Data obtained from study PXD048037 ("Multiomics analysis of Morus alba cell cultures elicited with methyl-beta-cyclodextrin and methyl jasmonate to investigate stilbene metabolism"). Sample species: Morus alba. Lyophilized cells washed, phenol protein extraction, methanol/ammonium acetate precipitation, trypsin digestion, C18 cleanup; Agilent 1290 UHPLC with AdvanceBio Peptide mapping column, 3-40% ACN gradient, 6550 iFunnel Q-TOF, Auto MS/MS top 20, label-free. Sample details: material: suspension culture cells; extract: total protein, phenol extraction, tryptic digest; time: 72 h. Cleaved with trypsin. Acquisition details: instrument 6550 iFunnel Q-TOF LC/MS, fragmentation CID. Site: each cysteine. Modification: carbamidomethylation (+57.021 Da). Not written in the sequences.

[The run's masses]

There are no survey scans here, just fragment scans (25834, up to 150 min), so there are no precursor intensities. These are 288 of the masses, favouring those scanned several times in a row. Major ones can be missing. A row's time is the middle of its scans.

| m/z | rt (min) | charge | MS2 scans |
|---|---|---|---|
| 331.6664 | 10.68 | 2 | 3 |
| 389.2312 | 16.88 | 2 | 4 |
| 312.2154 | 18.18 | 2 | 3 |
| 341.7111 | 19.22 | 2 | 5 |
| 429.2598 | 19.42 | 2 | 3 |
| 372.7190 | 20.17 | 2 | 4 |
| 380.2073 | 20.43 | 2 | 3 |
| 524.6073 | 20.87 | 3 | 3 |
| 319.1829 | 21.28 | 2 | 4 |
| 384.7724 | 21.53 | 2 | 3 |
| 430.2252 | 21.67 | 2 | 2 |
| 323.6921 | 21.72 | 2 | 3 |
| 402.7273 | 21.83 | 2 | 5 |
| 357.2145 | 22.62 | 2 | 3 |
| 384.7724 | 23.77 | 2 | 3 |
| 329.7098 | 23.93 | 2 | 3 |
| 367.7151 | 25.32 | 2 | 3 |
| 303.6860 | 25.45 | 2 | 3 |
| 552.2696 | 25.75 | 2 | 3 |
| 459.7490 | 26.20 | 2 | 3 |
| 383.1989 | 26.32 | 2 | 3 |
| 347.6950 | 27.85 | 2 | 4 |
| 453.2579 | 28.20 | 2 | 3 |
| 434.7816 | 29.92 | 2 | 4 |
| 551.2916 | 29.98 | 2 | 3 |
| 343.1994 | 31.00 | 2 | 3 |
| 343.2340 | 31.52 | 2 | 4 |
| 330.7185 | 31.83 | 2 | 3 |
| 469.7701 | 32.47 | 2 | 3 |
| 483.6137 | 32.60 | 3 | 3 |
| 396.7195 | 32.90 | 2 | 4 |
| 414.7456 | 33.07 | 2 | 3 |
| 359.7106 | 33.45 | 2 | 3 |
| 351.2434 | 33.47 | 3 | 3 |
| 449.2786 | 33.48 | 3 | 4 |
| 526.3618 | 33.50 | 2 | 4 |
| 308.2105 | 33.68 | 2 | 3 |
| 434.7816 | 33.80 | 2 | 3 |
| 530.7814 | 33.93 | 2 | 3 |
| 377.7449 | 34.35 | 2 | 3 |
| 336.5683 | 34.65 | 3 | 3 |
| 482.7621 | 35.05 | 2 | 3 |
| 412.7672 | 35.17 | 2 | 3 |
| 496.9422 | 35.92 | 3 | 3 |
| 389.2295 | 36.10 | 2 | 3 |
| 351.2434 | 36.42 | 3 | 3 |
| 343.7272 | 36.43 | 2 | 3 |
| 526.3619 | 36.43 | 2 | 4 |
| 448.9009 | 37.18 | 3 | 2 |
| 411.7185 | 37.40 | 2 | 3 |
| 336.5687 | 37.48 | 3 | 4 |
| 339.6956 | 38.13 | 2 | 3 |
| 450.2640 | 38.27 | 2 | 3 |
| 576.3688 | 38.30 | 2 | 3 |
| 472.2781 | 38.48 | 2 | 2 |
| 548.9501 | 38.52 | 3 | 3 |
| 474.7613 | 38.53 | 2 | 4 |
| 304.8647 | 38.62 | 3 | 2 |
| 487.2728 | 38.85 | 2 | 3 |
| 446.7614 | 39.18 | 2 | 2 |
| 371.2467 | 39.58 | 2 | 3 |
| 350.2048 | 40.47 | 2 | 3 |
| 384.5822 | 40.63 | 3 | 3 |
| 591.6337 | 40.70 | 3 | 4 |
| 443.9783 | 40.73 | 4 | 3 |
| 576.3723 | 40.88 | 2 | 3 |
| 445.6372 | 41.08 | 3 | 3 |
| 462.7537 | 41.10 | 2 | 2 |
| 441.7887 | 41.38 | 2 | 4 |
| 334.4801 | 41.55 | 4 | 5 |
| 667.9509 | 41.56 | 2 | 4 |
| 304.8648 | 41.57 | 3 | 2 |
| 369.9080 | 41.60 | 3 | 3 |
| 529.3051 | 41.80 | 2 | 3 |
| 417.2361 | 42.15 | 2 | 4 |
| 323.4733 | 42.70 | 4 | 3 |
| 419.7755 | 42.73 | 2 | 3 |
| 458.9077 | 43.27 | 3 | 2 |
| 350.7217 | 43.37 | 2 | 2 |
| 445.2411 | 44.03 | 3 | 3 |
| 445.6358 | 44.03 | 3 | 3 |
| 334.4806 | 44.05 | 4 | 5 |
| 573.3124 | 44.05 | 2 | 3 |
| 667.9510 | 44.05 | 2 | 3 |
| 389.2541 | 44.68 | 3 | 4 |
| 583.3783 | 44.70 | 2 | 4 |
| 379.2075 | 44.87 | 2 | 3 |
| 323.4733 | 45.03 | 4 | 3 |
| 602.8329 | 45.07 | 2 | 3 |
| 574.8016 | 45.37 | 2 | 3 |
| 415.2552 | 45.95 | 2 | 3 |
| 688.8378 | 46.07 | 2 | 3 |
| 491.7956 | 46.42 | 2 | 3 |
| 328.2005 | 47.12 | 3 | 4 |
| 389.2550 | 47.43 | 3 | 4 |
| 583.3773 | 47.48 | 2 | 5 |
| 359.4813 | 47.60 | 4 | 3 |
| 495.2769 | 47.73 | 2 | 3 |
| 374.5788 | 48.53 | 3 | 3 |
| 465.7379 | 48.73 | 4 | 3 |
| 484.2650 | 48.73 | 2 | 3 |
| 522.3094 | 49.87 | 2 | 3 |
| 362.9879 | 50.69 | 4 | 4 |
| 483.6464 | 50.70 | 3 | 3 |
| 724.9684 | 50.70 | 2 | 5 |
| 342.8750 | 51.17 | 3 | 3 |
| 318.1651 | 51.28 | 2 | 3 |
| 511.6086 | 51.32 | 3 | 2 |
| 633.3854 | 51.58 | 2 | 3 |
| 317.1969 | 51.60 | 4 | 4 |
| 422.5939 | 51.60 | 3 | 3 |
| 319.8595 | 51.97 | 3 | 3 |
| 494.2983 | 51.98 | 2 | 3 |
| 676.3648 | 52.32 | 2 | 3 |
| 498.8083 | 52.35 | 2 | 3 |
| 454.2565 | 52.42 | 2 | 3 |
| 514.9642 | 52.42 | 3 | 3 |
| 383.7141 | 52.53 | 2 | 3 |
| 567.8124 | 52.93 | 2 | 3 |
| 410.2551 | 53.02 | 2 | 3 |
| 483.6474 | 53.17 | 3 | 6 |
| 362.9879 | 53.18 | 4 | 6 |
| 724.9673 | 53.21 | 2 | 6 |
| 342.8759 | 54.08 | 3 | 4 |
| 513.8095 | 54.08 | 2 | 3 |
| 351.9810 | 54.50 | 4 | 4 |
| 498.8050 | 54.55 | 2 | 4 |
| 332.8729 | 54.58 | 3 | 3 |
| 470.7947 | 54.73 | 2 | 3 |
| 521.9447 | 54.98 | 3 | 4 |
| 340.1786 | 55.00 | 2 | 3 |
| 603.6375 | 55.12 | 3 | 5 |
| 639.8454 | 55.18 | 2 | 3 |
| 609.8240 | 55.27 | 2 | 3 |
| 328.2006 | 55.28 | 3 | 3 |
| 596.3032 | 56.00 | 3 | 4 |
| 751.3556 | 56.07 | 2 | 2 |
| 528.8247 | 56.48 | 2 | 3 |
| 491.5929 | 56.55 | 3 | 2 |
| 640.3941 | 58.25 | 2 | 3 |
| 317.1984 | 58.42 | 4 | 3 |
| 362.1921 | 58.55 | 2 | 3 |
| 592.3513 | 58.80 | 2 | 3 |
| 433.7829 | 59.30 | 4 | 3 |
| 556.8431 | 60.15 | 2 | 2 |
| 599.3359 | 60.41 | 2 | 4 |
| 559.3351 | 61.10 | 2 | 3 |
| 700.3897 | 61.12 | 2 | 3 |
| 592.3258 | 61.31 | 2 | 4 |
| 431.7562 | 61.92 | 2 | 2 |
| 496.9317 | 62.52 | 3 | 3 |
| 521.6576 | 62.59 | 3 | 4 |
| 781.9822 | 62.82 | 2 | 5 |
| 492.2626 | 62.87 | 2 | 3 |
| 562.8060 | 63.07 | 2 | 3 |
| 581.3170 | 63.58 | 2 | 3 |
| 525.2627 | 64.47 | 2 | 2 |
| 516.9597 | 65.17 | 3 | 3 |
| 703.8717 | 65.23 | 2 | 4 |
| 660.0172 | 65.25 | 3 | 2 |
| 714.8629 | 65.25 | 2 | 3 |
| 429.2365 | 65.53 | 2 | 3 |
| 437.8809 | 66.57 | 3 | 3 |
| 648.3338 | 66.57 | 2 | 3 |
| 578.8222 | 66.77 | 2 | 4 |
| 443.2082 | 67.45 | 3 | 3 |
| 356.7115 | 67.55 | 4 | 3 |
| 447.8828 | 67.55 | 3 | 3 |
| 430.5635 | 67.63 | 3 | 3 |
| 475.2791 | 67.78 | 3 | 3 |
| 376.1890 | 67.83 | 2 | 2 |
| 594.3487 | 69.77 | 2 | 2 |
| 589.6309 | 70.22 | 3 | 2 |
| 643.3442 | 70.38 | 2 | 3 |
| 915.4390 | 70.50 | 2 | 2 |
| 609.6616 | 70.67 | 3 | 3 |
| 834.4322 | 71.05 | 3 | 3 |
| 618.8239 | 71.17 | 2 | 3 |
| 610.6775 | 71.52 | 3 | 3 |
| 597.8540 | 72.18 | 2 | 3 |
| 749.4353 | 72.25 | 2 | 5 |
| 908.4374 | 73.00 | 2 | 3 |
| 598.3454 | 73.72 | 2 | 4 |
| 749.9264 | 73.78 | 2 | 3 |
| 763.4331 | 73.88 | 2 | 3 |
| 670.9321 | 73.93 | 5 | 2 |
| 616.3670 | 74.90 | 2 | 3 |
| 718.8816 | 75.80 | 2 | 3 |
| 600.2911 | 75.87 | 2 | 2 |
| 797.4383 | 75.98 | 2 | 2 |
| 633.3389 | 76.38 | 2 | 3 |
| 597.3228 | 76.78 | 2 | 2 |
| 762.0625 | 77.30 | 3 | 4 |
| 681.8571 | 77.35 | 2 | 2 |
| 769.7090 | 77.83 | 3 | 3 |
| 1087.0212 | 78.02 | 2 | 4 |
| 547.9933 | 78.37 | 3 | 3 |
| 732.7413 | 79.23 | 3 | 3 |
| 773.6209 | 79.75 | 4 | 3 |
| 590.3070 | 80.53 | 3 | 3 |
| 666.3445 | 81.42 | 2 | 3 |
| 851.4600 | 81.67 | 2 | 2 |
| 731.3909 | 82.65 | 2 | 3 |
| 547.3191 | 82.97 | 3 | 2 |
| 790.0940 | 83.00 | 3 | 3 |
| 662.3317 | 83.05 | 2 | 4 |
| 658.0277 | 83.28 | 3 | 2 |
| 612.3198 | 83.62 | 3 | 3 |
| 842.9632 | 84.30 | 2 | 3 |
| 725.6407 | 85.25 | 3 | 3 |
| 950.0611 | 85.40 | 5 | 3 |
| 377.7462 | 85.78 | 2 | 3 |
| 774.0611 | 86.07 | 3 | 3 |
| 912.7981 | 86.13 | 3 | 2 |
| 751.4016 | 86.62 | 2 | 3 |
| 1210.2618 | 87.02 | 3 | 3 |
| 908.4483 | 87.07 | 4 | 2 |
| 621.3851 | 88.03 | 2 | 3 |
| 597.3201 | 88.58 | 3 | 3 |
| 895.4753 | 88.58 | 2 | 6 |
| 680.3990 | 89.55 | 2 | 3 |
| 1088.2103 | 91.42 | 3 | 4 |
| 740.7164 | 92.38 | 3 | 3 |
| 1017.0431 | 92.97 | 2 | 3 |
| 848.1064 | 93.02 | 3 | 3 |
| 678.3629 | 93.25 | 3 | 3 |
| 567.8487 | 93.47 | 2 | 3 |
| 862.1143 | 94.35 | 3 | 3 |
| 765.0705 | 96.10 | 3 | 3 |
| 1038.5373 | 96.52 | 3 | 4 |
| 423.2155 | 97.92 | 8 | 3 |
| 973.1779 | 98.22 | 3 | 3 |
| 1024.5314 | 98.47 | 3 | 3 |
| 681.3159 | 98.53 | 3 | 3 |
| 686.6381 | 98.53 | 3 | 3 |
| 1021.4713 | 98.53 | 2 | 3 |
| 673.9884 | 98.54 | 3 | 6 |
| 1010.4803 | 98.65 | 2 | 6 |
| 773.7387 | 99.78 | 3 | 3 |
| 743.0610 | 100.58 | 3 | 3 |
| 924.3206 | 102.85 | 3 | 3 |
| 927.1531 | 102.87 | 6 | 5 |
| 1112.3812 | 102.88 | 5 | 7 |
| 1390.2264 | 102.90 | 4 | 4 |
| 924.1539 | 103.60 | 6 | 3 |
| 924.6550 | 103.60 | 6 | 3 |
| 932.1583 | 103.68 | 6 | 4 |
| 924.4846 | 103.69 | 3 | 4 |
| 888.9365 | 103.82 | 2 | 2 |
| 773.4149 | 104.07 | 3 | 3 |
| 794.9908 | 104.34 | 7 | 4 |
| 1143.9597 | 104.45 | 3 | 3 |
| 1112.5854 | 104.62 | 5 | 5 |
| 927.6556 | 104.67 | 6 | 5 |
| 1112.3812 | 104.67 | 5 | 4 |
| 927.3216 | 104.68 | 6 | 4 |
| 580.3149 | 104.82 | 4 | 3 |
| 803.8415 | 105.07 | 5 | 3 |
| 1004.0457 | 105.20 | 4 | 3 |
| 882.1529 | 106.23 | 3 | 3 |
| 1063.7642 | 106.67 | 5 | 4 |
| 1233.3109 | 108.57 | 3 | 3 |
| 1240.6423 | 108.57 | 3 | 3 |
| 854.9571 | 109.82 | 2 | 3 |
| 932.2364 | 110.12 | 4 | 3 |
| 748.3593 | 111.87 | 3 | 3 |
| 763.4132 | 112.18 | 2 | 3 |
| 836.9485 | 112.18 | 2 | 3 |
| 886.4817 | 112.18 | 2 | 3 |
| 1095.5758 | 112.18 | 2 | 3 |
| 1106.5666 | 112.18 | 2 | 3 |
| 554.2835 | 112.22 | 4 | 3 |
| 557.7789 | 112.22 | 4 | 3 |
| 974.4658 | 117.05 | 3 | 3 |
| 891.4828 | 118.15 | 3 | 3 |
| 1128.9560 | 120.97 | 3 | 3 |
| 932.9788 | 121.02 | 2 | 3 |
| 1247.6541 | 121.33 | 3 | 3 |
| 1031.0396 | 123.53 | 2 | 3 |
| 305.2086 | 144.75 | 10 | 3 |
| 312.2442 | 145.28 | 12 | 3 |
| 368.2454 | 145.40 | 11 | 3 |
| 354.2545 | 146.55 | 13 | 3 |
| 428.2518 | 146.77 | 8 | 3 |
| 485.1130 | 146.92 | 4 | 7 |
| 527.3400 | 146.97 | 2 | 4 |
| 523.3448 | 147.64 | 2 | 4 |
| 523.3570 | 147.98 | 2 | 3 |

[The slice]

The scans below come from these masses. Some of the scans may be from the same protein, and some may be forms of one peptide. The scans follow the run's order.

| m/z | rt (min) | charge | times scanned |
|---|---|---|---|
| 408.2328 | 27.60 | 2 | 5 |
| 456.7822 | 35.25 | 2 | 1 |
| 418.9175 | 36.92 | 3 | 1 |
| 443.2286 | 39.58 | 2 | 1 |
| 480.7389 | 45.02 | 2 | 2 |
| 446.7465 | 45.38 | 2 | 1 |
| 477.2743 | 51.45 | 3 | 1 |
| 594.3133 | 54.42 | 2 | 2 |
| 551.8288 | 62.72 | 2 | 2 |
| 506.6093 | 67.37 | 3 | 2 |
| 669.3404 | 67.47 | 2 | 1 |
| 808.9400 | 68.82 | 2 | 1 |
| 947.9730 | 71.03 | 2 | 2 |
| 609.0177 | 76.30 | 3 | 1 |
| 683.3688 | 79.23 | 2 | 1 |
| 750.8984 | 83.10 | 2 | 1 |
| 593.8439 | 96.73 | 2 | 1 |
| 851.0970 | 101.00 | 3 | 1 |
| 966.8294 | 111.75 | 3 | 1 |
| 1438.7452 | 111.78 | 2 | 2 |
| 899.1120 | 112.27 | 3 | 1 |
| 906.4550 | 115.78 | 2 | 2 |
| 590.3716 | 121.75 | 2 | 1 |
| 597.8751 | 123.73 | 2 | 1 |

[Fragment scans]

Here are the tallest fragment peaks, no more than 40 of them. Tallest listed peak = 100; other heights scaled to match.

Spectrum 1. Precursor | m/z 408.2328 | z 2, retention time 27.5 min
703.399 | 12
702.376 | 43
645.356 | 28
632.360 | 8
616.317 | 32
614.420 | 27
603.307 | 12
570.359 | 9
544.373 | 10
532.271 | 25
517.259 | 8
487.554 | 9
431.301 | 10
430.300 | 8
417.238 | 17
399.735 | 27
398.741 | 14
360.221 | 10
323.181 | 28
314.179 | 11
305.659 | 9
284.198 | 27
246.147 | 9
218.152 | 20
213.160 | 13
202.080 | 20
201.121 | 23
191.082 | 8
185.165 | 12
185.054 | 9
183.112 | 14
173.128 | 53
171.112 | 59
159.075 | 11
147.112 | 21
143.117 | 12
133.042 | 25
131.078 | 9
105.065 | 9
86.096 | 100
Best match: LGIDGNVK, probability 90%
Protein: Epidermis-specific secreted glycoprotein EP1 (L484_018658, W9S9U6, Morus notabilis)
Identified fragments:
86.096: immonium L/I
143.117: a2+
147.112: y1+
171.112: b2+
284.198: b3+
314.179: y6-H2O++
323.181: y6++
360.221: y3+
417.238: y4+
532.271: y5+
645.356: y6+
702.376: y7+

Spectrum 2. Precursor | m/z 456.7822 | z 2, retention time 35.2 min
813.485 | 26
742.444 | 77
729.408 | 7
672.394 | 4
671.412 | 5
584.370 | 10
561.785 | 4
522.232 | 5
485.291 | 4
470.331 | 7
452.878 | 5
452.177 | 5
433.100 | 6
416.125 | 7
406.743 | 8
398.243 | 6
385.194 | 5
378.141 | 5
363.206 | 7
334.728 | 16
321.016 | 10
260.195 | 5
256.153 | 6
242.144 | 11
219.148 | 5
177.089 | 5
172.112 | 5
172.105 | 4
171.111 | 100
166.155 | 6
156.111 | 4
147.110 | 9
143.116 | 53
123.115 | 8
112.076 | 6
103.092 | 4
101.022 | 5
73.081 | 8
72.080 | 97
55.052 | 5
Best match: VAASNPLLK, probability 99%
Protein: Inositol-1-monophosphatase (L484_004271, W9RJH3, Morus notabilis)
Identified fragments:
72.080: immonium V
143.116: a2+
147.110: y1+
171.111: b2+
242.144: b3+
260.195: y2+
363.206: y7-NH3++
398.243: y8-H2O++
470.331: y4+
584.370: y5+
671.412: y6+
742.444: y7+
813.485: y8+

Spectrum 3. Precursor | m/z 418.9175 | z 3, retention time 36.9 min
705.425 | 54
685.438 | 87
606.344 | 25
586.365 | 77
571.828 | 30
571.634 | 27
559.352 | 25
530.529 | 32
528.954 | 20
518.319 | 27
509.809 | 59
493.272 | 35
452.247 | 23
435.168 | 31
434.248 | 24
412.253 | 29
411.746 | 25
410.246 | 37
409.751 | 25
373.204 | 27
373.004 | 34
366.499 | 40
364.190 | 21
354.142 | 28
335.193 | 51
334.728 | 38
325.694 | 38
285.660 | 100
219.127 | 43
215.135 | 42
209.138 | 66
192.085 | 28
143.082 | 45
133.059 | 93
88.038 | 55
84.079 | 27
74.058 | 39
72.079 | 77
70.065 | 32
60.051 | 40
Best match: HVPVHVGGALIR, probability 90%
Protein: 4-hydroxy-4-methyl-2-oxoglutarate aldolase (L484_013920, W9QJ00, Morus notabilis)
Identified fragments:
70.065: immonium P
72.079: immonium V
209.138: a2+
285.660: b5++
335.193: b6++
411.746: y8++
509.809: y10++
586.365: y6+
685.438: y7+

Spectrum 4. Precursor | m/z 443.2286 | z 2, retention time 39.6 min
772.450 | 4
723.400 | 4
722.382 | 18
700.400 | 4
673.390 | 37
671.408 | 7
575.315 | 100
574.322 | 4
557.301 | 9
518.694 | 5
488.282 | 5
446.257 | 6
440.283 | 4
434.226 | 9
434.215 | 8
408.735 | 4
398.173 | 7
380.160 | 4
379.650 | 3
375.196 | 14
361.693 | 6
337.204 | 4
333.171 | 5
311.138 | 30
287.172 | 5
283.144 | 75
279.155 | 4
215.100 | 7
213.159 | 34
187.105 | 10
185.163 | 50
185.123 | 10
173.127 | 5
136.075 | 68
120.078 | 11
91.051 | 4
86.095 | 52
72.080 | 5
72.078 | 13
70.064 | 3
Best match: YFSLAER, probability 95%
Protein: Epidermis-specific secreted glycoprotein EP1 (L484_018658, W9S9U6, Morus notabilis)
Identified fragments:
86.095: immonium L/I
120.078: immonium F
136.075: immonium Y
279.155: y5-H2O++
283.144: a2+
311.138: b2+
361.693: y6++
375.196: y3+
380.160: b3-H2O+
398.173: b3+
434.226: precursor-H2O++
488.282: y4+
557.301: y5-H2O+
575.315: y5+
722.382: y6+
Probably mixed in: LVVQLADK/2 at m/z 443.27, with b2+ 213.159, b4+ 440.283, y4+ 446.257, y5+ 574.322, y6+ 673.390, y7+ 772.450

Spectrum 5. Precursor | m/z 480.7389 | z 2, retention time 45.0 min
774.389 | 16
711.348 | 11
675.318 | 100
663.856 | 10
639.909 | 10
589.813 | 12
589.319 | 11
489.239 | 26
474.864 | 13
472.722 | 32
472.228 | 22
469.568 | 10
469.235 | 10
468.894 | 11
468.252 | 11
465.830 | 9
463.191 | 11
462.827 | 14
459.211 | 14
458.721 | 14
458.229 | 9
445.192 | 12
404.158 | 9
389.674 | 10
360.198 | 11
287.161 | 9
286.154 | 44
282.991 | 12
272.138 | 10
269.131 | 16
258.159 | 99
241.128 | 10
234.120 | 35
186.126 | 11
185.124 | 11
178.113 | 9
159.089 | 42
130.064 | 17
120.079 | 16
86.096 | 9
Best match: WVWEANR, probability 95%
Protein: Epidermis-specific secreted glycoprotein EP1 (L484_018658, W9S9U6, Morus notabilis)
Identified fragments:
159.089: a1+
258.159: a2+
272.138: y2-NH3+
286.154: b2+
360.198: y3+
472.228: b3+
489.239: y4+
675.318: y5+
774.389: y6+

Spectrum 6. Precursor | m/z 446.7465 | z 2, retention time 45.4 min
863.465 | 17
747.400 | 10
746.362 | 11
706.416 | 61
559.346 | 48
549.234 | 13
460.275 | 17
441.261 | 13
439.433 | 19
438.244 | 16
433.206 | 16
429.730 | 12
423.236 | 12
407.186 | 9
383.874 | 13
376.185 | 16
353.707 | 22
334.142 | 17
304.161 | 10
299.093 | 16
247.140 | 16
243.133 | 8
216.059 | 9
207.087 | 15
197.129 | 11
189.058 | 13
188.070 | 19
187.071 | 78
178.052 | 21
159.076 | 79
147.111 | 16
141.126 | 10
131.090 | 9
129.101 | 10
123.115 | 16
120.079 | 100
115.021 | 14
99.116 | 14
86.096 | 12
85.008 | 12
Best match: DAFVEALK, probability 85%
Protein: Inositol-1-monophosphatase (L484_004271, W9RJH3, Morus notabilis)
Identified fragments:
86.096: immonium L/I
120.079: immonium F
129.101: y1-H2O+
147.111: y1+
159.076: a2+
187.071: b2+
334.142: b3+
353.707: y6++
376.185: internal FVE
433.206: b4+
460.275: y4+
559.346: y5+
706.416: y6+
746.362: b7+

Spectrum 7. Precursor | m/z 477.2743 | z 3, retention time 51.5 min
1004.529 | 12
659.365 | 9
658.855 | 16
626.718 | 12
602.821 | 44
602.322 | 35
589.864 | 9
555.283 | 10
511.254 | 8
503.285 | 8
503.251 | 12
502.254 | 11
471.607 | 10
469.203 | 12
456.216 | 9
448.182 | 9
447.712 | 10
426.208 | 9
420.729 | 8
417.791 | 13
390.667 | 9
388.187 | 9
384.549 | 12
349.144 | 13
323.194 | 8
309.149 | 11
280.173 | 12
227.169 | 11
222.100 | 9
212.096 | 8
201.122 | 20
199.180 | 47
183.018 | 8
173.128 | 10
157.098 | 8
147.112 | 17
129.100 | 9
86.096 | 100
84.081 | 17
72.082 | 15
Best match: ILSIYDQTHVIK, probability 90%
Protein: Serine/threonine-protein kinase (L484_004061, W9R3Q3, Morus notabilis)
Identified fragments:
72.082: immonium V
84.081: immonium K-NH3
86.096: immonium L/I
129.100: y1-H2O+
147.112: y1+
173.128: internal LS-CO
199.180: a2+
201.122: internal LS
227.169: b2+
420.729: y7++
502.254: y8++
602.322: y10++
602.821: y10++ isotope
658.855: y11++

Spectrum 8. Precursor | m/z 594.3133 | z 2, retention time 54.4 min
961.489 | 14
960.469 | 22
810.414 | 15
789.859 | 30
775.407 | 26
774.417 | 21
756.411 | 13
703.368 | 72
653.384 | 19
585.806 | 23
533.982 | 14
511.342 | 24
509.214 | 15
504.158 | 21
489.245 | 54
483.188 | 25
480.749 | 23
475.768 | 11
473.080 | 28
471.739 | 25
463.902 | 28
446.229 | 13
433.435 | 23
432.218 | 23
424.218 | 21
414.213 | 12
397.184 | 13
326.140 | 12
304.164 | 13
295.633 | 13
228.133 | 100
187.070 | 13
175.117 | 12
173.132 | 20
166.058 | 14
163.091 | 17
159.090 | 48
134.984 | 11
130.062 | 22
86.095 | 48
Best match: LNWATLGAGER, probability 99%
Protein: Polyadenylate-binding protein RBP45 (L484_017833, W9QQ20, Morus notabilis)
Identified fragments:
86.095: immonium L/I
159.090: immonium W
175.117: y1+
187.070: internal GE
228.133: b2+
304.164: y2+
397.184: b3-NH3+
414.213: b3+
432.218: y4+
471.739: y9-H2O++
480.749: y9++
489.245: y5+
585.806: precursor-NH3++
703.368: y7+
756.411: b7+
774.417: y8+
810.414: b8-NH3+

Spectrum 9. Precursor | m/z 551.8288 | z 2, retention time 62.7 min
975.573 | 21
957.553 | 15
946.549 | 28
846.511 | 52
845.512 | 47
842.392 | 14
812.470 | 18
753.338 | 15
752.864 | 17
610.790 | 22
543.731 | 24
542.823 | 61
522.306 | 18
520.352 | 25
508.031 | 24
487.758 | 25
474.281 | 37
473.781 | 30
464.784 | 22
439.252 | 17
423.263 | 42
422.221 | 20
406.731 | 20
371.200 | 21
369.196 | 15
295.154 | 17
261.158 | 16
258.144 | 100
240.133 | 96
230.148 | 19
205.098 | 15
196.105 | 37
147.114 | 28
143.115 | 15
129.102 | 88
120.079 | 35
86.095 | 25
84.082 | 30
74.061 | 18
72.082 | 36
Best match: K[Formyl]TPEVIFLK, probability 55% / [Formyl]-KTPEVIFLK, probability 30%
The peaks do not settle the modification site.
Protein: Thioredoxin H-type 1 (L484_021898, W9S3Z3, Morus notabilis)
Identified fragments for the leading candidate:
72.082: immonium V
74.061: immonium T
84.082: immonium K-NH3
86.095: immonium L/I
120.079: immonium F
129.102: a1+
147.114: y1+
230.148: a2+
240.133: b2-H2O+
258.144: b2+
261.158: internal IF
423.263: y7++
439.252: internal PEVI
464.784: y8-H2O++
473.781: y8++
520.352: y4+
542.823: precursor-H2O++
845.512: y7+
946.549: y8+

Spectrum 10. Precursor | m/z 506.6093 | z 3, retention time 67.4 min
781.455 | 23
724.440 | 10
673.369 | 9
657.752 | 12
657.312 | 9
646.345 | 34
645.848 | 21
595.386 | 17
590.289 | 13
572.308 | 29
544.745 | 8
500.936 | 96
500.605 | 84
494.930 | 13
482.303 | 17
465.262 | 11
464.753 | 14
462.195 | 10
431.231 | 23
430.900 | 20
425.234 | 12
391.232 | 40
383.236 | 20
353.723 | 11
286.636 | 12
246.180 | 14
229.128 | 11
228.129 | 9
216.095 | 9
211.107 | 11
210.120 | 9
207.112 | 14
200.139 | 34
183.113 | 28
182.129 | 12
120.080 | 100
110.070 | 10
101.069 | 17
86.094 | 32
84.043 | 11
Best match: QVFSQFGELVHVK, probability 99%
Protein: Polyadenylate-binding protein RBP45 (L484_017833, W9QQ20, Morus notabilis)
Identified fragments:
84.043: immonium E-H2O
86.094: immonium L/I
101.069: a1+
110.070: immonium H
120.080: immonium F
200.139: a2+
210.120: b2-H2O+
211.107: b2-NH3+
216.095: internal SQ
246.180: y2+
353.723: y6-H2O++
383.236: y3+
391.232: y7++
430.900: y11+++
431.231: y11+++ isotope
462.195: internal QFGE
482.303: y4+
500.605: precursor-H2O+++
500.936: precursor-NH3+++
572.308: y10++
590.289: b5+
595.386: y5+
645.848: y11++
724.440: y6+
781.455: y7+

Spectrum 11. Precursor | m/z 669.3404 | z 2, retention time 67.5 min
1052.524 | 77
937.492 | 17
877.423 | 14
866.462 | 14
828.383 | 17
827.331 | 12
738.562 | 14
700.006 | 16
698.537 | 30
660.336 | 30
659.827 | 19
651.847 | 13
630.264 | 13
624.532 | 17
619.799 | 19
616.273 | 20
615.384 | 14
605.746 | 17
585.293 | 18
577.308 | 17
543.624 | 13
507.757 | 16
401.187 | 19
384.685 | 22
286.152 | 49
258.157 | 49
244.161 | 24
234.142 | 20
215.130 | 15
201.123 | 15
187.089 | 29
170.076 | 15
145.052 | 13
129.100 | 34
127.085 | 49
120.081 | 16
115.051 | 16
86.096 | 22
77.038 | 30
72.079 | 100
Best match: VWDALNELYSK, probability 99%
Protein: ATP-dependent Clp protease proteolytic subunit (L484_018097, W9QVJ2, Morus notabilis)
Identified fragments:
72.079: immonium V
86.096: immonium L/I
129.100: y1-H2O+
234.142: y2+
258.157: a2+
286.152: b2+
401.187: b3+
585.293: b5+
619.799: y10++
660.336: precursor-H2O++
828.383: b7+
866.462: y7+
937.492: y8+
1052.524: y9+

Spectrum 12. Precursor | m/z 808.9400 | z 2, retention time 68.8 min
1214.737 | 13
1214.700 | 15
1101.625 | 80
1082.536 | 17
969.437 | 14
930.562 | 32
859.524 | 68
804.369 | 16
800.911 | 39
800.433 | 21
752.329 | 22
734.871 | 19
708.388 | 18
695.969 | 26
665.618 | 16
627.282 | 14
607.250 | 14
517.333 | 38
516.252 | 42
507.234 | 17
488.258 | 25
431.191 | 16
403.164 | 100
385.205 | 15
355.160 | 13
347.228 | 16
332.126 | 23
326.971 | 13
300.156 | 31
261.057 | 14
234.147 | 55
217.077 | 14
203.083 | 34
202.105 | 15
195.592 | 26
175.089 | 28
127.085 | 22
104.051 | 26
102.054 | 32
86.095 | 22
Best match: not identified

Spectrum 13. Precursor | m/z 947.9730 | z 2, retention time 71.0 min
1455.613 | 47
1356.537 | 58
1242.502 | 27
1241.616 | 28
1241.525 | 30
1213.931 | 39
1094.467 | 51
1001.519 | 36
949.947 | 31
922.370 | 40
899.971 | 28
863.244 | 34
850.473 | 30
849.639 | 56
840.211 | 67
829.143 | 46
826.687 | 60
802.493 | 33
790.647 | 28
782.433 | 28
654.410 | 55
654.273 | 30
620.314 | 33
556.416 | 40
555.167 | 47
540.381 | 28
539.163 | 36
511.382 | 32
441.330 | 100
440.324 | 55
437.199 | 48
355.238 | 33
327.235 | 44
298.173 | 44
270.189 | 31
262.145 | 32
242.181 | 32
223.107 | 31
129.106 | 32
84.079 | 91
Best match: KLVVVDFTASWCGPCR, probability 90%
Protein: Thioredoxin H-type 1 (L484_021898, W9S3Z3, Morus notabilis)
Identified fragments:
440.324: b4+
654.410: b6+
922.370: y7+
1094.467: y9+
1241.525: y10+
1356.537: y11+
1455.613: y12+

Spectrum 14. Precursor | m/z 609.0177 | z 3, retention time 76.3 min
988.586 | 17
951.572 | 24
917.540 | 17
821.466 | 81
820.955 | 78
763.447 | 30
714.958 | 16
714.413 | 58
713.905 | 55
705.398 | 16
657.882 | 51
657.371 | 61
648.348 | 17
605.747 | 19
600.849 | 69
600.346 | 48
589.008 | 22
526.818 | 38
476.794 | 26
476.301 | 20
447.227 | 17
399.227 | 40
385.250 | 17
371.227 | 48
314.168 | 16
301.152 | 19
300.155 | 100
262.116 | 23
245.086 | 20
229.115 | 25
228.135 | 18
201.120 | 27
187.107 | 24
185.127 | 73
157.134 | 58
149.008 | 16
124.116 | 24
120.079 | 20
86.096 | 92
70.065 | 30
Best match: ALDVLNFTPLNNKPIR, probability 99%
Protein: Polyadenylate-binding protein (L484_002253, W9SEC5, Morus notabilis)
Identified fragments:
70.065: immonium P
86.096: immonium L/I
120.079: immonium F
157.134: a2+
185.127: b2+
228.135: internal LN
262.116: internal NF
300.155: b3+
371.227: y6++
385.250: y3+
399.227: b4+
526.818: y9++
600.346: y10++
600.849: y10++ isotope
657.371: y11++
705.398: y12-NH3++
713.905: y12++
714.413: y12++ isotope
763.447: y13++
820.955: y14++
951.572: y8+

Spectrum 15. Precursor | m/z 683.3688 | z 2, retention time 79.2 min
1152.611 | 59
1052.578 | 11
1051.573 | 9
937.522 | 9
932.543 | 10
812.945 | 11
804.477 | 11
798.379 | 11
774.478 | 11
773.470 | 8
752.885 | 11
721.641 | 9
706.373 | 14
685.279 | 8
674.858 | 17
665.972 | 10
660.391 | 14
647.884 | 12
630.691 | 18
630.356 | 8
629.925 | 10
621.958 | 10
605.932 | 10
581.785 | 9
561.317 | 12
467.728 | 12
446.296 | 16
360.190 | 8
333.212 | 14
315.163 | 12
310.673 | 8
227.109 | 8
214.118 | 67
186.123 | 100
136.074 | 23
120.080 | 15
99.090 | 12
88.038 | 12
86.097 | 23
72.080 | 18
Best match: NVTDYIVDIVSK, probability 99%
Protein: Pyrophosphate--fructose 6-phosphate 1-phosphotransferase subunit beta (PFP-BETA, W9RHD5, Morus notabilis)
Identified fragments:
72.080: immonium V
86.097: immonium L/I
88.038: immonium D
136.074: immonium Y
186.123: a2+
214.118: b2+
315.163: b3+
333.212: y3+
446.296: y4+
561.317: y5+
660.391: y6+
674.858: precursor-NH3++
773.470: y7+
1051.573: y9+
1052.578: y9+ isotope
1152.611: y10+

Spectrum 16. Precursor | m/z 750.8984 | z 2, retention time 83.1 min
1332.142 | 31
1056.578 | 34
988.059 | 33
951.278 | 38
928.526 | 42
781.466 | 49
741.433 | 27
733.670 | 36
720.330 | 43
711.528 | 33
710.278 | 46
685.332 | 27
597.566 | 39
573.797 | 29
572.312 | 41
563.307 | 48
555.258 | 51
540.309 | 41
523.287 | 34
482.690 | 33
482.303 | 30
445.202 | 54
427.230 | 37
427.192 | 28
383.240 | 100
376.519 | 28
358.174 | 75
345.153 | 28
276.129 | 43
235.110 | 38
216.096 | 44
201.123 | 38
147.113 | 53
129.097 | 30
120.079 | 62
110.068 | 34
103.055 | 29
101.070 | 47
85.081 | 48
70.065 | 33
Relative to scan 10, this peptide measures about 17.02 Da lighter. The peaks in common include scan 10's y3+, y4+, y7+ and y10++.
Best match: [Gln->pyro-Glu]-QVFSQFGELVHVK, probability 99%
Protein: Polyadenylate-binding protein RBP45 (L484_017833, W9QQ20, Morus notabilis)
Identified fragments:
101.070: immonium Q
120.079: immonium F
147.113: y1+
216.096: internal SQ
358.174: b3+
383.240: y3+
427.192: b4-H2O+
445.202: b4+
482.303: y4+
555.258: b5-H2O+
563.307: y10-H2O++
572.312: y10++
720.330: b6+
781.466: y7+
928.526: y8+
1056.578: y9+

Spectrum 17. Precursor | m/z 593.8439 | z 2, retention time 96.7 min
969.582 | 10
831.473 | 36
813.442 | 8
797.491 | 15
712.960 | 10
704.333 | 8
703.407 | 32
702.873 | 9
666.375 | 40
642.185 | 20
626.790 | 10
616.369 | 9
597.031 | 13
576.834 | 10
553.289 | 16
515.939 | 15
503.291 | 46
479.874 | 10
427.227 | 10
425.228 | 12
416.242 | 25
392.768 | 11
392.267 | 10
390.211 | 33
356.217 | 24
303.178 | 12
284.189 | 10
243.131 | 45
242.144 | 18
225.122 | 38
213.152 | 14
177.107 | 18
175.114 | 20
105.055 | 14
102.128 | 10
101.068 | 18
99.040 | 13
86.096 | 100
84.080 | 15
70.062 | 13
Best match: [Acetyl]-SLLQSLLSQR, probability 99%
Protein: SHSP domain-containing protein (L484_019217, W9QYS1, Morus notabilis)
Identified fragments:
86.096: immonium L/I
225.122: b2-H2O+
243.131: b2+
303.178: y2+
356.217: b3+
390.211: y3+
416.242: y7++
503.291: y4+
553.289: b5-H2O+
616.369: y5+
666.375: b6-H2O+
703.407: y6+
797.491: b7+
813.442: y7-H2O+
831.473: y7+

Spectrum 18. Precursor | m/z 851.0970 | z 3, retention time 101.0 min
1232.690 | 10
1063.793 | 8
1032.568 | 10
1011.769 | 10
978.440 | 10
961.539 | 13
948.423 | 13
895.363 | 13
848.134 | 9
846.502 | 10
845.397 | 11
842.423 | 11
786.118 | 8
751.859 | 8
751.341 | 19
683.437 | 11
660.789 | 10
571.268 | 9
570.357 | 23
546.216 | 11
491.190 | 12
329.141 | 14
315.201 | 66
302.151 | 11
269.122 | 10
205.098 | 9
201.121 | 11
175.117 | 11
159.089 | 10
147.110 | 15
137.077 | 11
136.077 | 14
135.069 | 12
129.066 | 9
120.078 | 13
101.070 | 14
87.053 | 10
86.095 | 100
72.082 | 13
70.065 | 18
Best match: WSFDDVQVNDISLADYIGVVPAK, probability 90%
Protein: 40S ribosomal protein S5 (L484_012437, W9RQK6, Morus notabilis)
Identified fragments:
70.065: immonium P
72.082: immonium V
86.095: immonium L/I
101.070: immonium Q
120.078: immonium F
136.077: immonium Y
147.110: y1+
159.089: immonium W
201.121: y2-NH3+
315.201: y3+
329.141: internal VND
570.357: y6+
683.437: y7+
846.502: y8+
961.539: y9+
1032.568: y10+
1232.690: y12+

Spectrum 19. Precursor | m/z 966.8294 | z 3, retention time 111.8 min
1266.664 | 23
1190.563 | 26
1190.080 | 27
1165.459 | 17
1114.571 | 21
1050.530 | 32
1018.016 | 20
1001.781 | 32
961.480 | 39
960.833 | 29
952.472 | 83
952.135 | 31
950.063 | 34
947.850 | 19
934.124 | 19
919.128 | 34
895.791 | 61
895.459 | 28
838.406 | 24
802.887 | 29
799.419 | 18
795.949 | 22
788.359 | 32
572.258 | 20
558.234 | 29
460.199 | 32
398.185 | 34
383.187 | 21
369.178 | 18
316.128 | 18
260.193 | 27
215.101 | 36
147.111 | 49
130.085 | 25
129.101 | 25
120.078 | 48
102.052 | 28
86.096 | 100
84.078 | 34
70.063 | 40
Best match: VDVDELKPVAAEWEVEAMPTFLFLK with a sodium ion in place of a proton (+21.982 Da) (unlocalised), probability 40%
Protein: Thioredoxin H-type 1 (L484_021898, W9S3Z3, Morus notabilis), if the peptide is right
Identified fragments:
70.063: immonium P
86.096: immonium L/I
120.078: immonium F
129.101: y1-H2O+
130.085: y1-NH3+
147.111: y1+
215.101: b2+
260.193: y2+
316.128: internal EW
558.234: b5+
799.419: b7+
895.459: y23+++
895.791: y23+++ isotope
952.472: y16++
960.833: precursor-H2O+++
1050.530: y18++
1114.571: y19++
1190.080: b21++
1266.664: b12+

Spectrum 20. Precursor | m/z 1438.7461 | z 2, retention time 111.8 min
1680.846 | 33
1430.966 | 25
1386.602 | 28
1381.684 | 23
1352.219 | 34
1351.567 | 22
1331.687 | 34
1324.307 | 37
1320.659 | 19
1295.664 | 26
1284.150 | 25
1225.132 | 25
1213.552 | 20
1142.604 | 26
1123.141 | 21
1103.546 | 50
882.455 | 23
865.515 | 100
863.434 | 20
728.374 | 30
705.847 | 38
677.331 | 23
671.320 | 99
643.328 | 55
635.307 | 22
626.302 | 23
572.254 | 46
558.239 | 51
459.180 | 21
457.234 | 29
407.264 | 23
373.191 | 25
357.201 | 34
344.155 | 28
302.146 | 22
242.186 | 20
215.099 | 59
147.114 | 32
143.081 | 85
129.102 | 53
Best match: VDVDELKPVAAEWEVEAMPTFLFLK, probability 90%
Protein: Thioredoxin H-type 1 (L484_021898, W9S3Z3, Morus notabilis)
Identified fragments:
129.102: y1-H2O+
147.114: y1+
215.099: b2+
242.186: y2-H2O+
407.264: y3+
558.239: b5+
643.328: a6+
671.320: b6+
865.515: y7+
1331.687: y23++
1680.846: b15+

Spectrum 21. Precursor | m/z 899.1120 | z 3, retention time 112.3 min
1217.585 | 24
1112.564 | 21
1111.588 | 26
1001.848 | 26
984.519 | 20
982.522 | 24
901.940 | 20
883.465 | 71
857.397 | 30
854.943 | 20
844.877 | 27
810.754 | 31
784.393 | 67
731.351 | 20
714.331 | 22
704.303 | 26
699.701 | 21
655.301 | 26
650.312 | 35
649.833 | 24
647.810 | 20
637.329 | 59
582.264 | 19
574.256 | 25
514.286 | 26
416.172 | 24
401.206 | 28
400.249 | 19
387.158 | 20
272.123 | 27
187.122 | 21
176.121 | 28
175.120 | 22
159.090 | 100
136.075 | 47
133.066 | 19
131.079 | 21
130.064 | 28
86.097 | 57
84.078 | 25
Best match: VYTYNDKVDTQAWEVVFSIFDR, probability 90%
Protein: Epidermis-specific secreted glycoprotein EP1 (L484_018658, W9S9U6, Morus notabilis)
Identified fragments:
86.097: immonium L/I
136.075: immonium Y
159.090: immonium W
175.120: y1+
637.329: y5+
655.301: b11-H2O++
784.393: y6+
857.397: b14++
883.465: y7+
982.522: y8+
1111.588: y9+

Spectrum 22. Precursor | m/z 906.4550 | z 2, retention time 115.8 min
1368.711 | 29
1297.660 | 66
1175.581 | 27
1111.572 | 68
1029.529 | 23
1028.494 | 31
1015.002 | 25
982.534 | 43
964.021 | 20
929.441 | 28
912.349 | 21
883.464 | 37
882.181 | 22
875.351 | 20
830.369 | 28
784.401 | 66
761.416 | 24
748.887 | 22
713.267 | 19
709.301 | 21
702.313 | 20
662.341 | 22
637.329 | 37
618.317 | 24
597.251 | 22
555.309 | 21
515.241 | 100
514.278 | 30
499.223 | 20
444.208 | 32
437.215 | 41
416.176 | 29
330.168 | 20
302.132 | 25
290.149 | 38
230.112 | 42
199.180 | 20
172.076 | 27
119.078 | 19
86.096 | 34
Against scan 21, this peptide measures about 883.42 Da lighter. Recurring here: that scan's y5+, y6+, y7+, y8+ and y9+.
Best match: VDTQAWEVVFSIFDR, probability 99%
Protein: Epidermis-specific secreted glycoprotein EP1 (L484_018658, W9S9U6, Morus notabilis)
Identified fragments:
86.096: immonium L/I
230.112: internal TQ
290.149: y2+
416.176: internal DTQA
437.215: y3+
444.208: b4+
515.241: b5+
637.329: y5+
748.887: y12++
784.401: y6+
830.369: b7+
883.464: y7+
929.441: b8+
982.534: y8+
1028.494: b9+
1111.572: y9+
1175.581: b10+
1297.660: y10+
1368.711: y11+

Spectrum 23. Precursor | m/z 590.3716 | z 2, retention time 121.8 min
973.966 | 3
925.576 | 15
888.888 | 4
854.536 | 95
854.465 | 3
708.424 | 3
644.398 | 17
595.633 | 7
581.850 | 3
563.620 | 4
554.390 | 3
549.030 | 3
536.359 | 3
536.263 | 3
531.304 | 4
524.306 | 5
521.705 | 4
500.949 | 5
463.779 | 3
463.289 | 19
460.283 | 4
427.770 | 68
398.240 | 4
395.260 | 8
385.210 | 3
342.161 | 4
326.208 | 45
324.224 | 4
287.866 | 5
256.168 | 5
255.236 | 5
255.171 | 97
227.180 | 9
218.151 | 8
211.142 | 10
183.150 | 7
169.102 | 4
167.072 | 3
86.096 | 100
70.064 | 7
Best match: [Formyl]-LIAPILAELAK, probability 85%
Protein: Thioredoxin H-type 1 (L484_021898, W9S3Z3, Morus notabilis)
Identified fragments:
70.064: immonium P
86.096: immonium L/I
218.151: y2+
227.180: a2+
255.171: b2+
326.208: b3+
385.210: internal AELA
427.770: y8++
460.283: y4+
463.289: y9++
524.306: internal PILAE
581.850: precursor-NH3++
644.398: y6+
854.536: y8+
925.576: y9+

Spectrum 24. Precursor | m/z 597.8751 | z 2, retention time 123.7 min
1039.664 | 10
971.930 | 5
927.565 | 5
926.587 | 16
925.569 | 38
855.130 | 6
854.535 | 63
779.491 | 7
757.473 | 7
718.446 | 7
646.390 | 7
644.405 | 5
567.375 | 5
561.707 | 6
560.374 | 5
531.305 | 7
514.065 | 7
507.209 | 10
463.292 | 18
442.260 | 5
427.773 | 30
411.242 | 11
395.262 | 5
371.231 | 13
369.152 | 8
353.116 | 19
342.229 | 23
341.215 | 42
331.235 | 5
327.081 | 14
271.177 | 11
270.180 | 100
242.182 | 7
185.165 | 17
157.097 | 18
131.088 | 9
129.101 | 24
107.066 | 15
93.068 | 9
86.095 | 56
Relative to scan 23, the neutral mass is about 15.01 Da heavier. Recurring here: scan 23's y6+, y8+, y8++, y9+ and y9++. Shifted by that mass: that scan's b2+ to 270.180, b3+ to 341.215.
Best match: [Carbamyl]-LIAPILAELAK, probability 85%
Protein: Thioredoxin H-type 1 (L484_021898, W9S3Z3, Morus notabilis)
Identified fragments:
86.095: immonium L/I
129.101: a1+
157.097: b1+
242.182: a2+
270.180: b2+
331.235: y3+
341.215: b3+
395.262: internal IAPI
427.773: y8++
442.260: y4-H2O+
463.292: y9++
531.305: y5+
644.405: y6+
757.473: y7+
854.535: y8+
925.569: y9+

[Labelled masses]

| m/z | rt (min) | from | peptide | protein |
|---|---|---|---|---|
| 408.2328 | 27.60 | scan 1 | LGIDGNVK | Epidermis-specific secreted glycoprotein EP1 (W9S9U6) |
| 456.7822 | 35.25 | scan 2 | VAASNPLLK | Inositol-1-monophosphatase (W9RJH3) |
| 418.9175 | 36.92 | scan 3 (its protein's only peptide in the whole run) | HVPVHVGGALIR | 4-hydroxy-4-methyl-2-oxoglutarate aldolase (W9QJ00) (rests on one peptide) |
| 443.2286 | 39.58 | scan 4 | YFSLAER | Epidermis-specific secreted glycoprotein EP1 (W9S9U6) |
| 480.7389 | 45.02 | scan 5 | WVWEANR | Epidermis-specific secreted glycoprotein EP1 (W9S9U6) |
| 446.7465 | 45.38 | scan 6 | DAFVEALK | Inositol-1-monophosphatase (W9RJH3) |
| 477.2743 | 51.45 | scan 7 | ILSIYDQTHVIK | Serine/threonine-protein kinase (W9R3Q3) |
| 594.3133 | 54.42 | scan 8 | LNWATLGAGER | Polyadenylate-binding protein RBP45 (W9QQ20) |
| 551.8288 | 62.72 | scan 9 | K[Formyl]TPEVIFLK (site uncertain) | Thioredoxin H-type 1 (W9S3Z3) |
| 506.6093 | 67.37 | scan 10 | QVFSQFGELVHVK | Polyadenylate-binding protein RBP45 (W9QQ20) |
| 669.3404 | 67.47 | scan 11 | VWDALNELYSK | ATP-dependent Clp protease proteolytic subunit (W9QVJ2) |
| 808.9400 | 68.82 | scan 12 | no label | - |
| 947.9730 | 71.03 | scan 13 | KLVVVDFTASWCGPCR | Thioredoxin H-type 1 (W9S3Z3) |
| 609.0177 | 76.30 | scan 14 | ALDVLNFTPLNNKPIR | Polyadenylate-binding protein (W9SEC5) |
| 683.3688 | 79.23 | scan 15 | NVTDYIVDIVSK | PFP-BETA |
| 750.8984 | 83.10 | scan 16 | [Gln->pyro-Glu]-QVFSQFGELVHVK | Polyadenylate-binding protein RBP45 (W9QQ20) |
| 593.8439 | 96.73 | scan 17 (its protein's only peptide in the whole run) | [Acetyl]-SLLQSLLSQR | SHSP domain-containing protein (W9QYS1) (rests on one peptide) |
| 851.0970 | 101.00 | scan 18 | WSFDDVQVNDISLADYIGVVPAK | 40S ribosomal protein S5 (W9RQK6) |
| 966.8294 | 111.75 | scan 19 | VDVDELKPVAAEWEVEAMPTFLFLK and a sodium ion in place of a proton (+21.982 Da), position not fixed by the fragments (only a guess) | Thioredoxin H-type 1 (W9S3Z3), if the peptide is right |
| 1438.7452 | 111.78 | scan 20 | VDVDELKPVAAEWEVEAMPTFLFLK | Thioredoxin H-type 1 (W9S3Z3) |
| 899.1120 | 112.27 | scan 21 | VYTYNDKVDTQAWEVVFSIFDR | Epidermis-specific secreted glycoprotein EP1 (W9S9U6) |
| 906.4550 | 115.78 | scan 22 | VDTQAWEVVFSIFDR | Epidermis-specific secreted glycoprotein EP1 (W9S9U6) |
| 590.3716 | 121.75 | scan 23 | [Formyl]-LIAPILAELAK | Thioredoxin H-type 1 (W9S3Z3) |
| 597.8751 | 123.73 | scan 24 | [Carbamyl]-LIAPILAELAK | Thioredoxin H-type 1 (W9S3Z3) |

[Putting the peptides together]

- Scans 1, 4, 5, 21 and 22: 5 peptides of Epidermis-specific secreted glycoprotein EP1 (L484_018658, W9S9U6, Morus notabilis). These scans cover residues 92-98, 216-222 and 275-304 of its 431 residues.
- Scans 2 and 6: 2 peptides of Inositol-1-monophosphatase (L484_004271, W9RJH3, Morus notabilis). These scans cover residues 352-368 of its 371 residues.
- Scans 8, 10 and 16: 2 peptides of Polyadenylate-binding protein RBP45 (L484_017833, W9QQ20, Morus notabilis). These scans cover residues 148-158 and 292-304 of its 543 residues.
- Scans 9, 13, 20, 23 and 24: 4 peptides of Thioredoxin H-type 1 (L484_021898, W9S3Z3, Morus notabilis). These scans cover residues 87-147 of its 174 residues. Scan 19 may belong here too.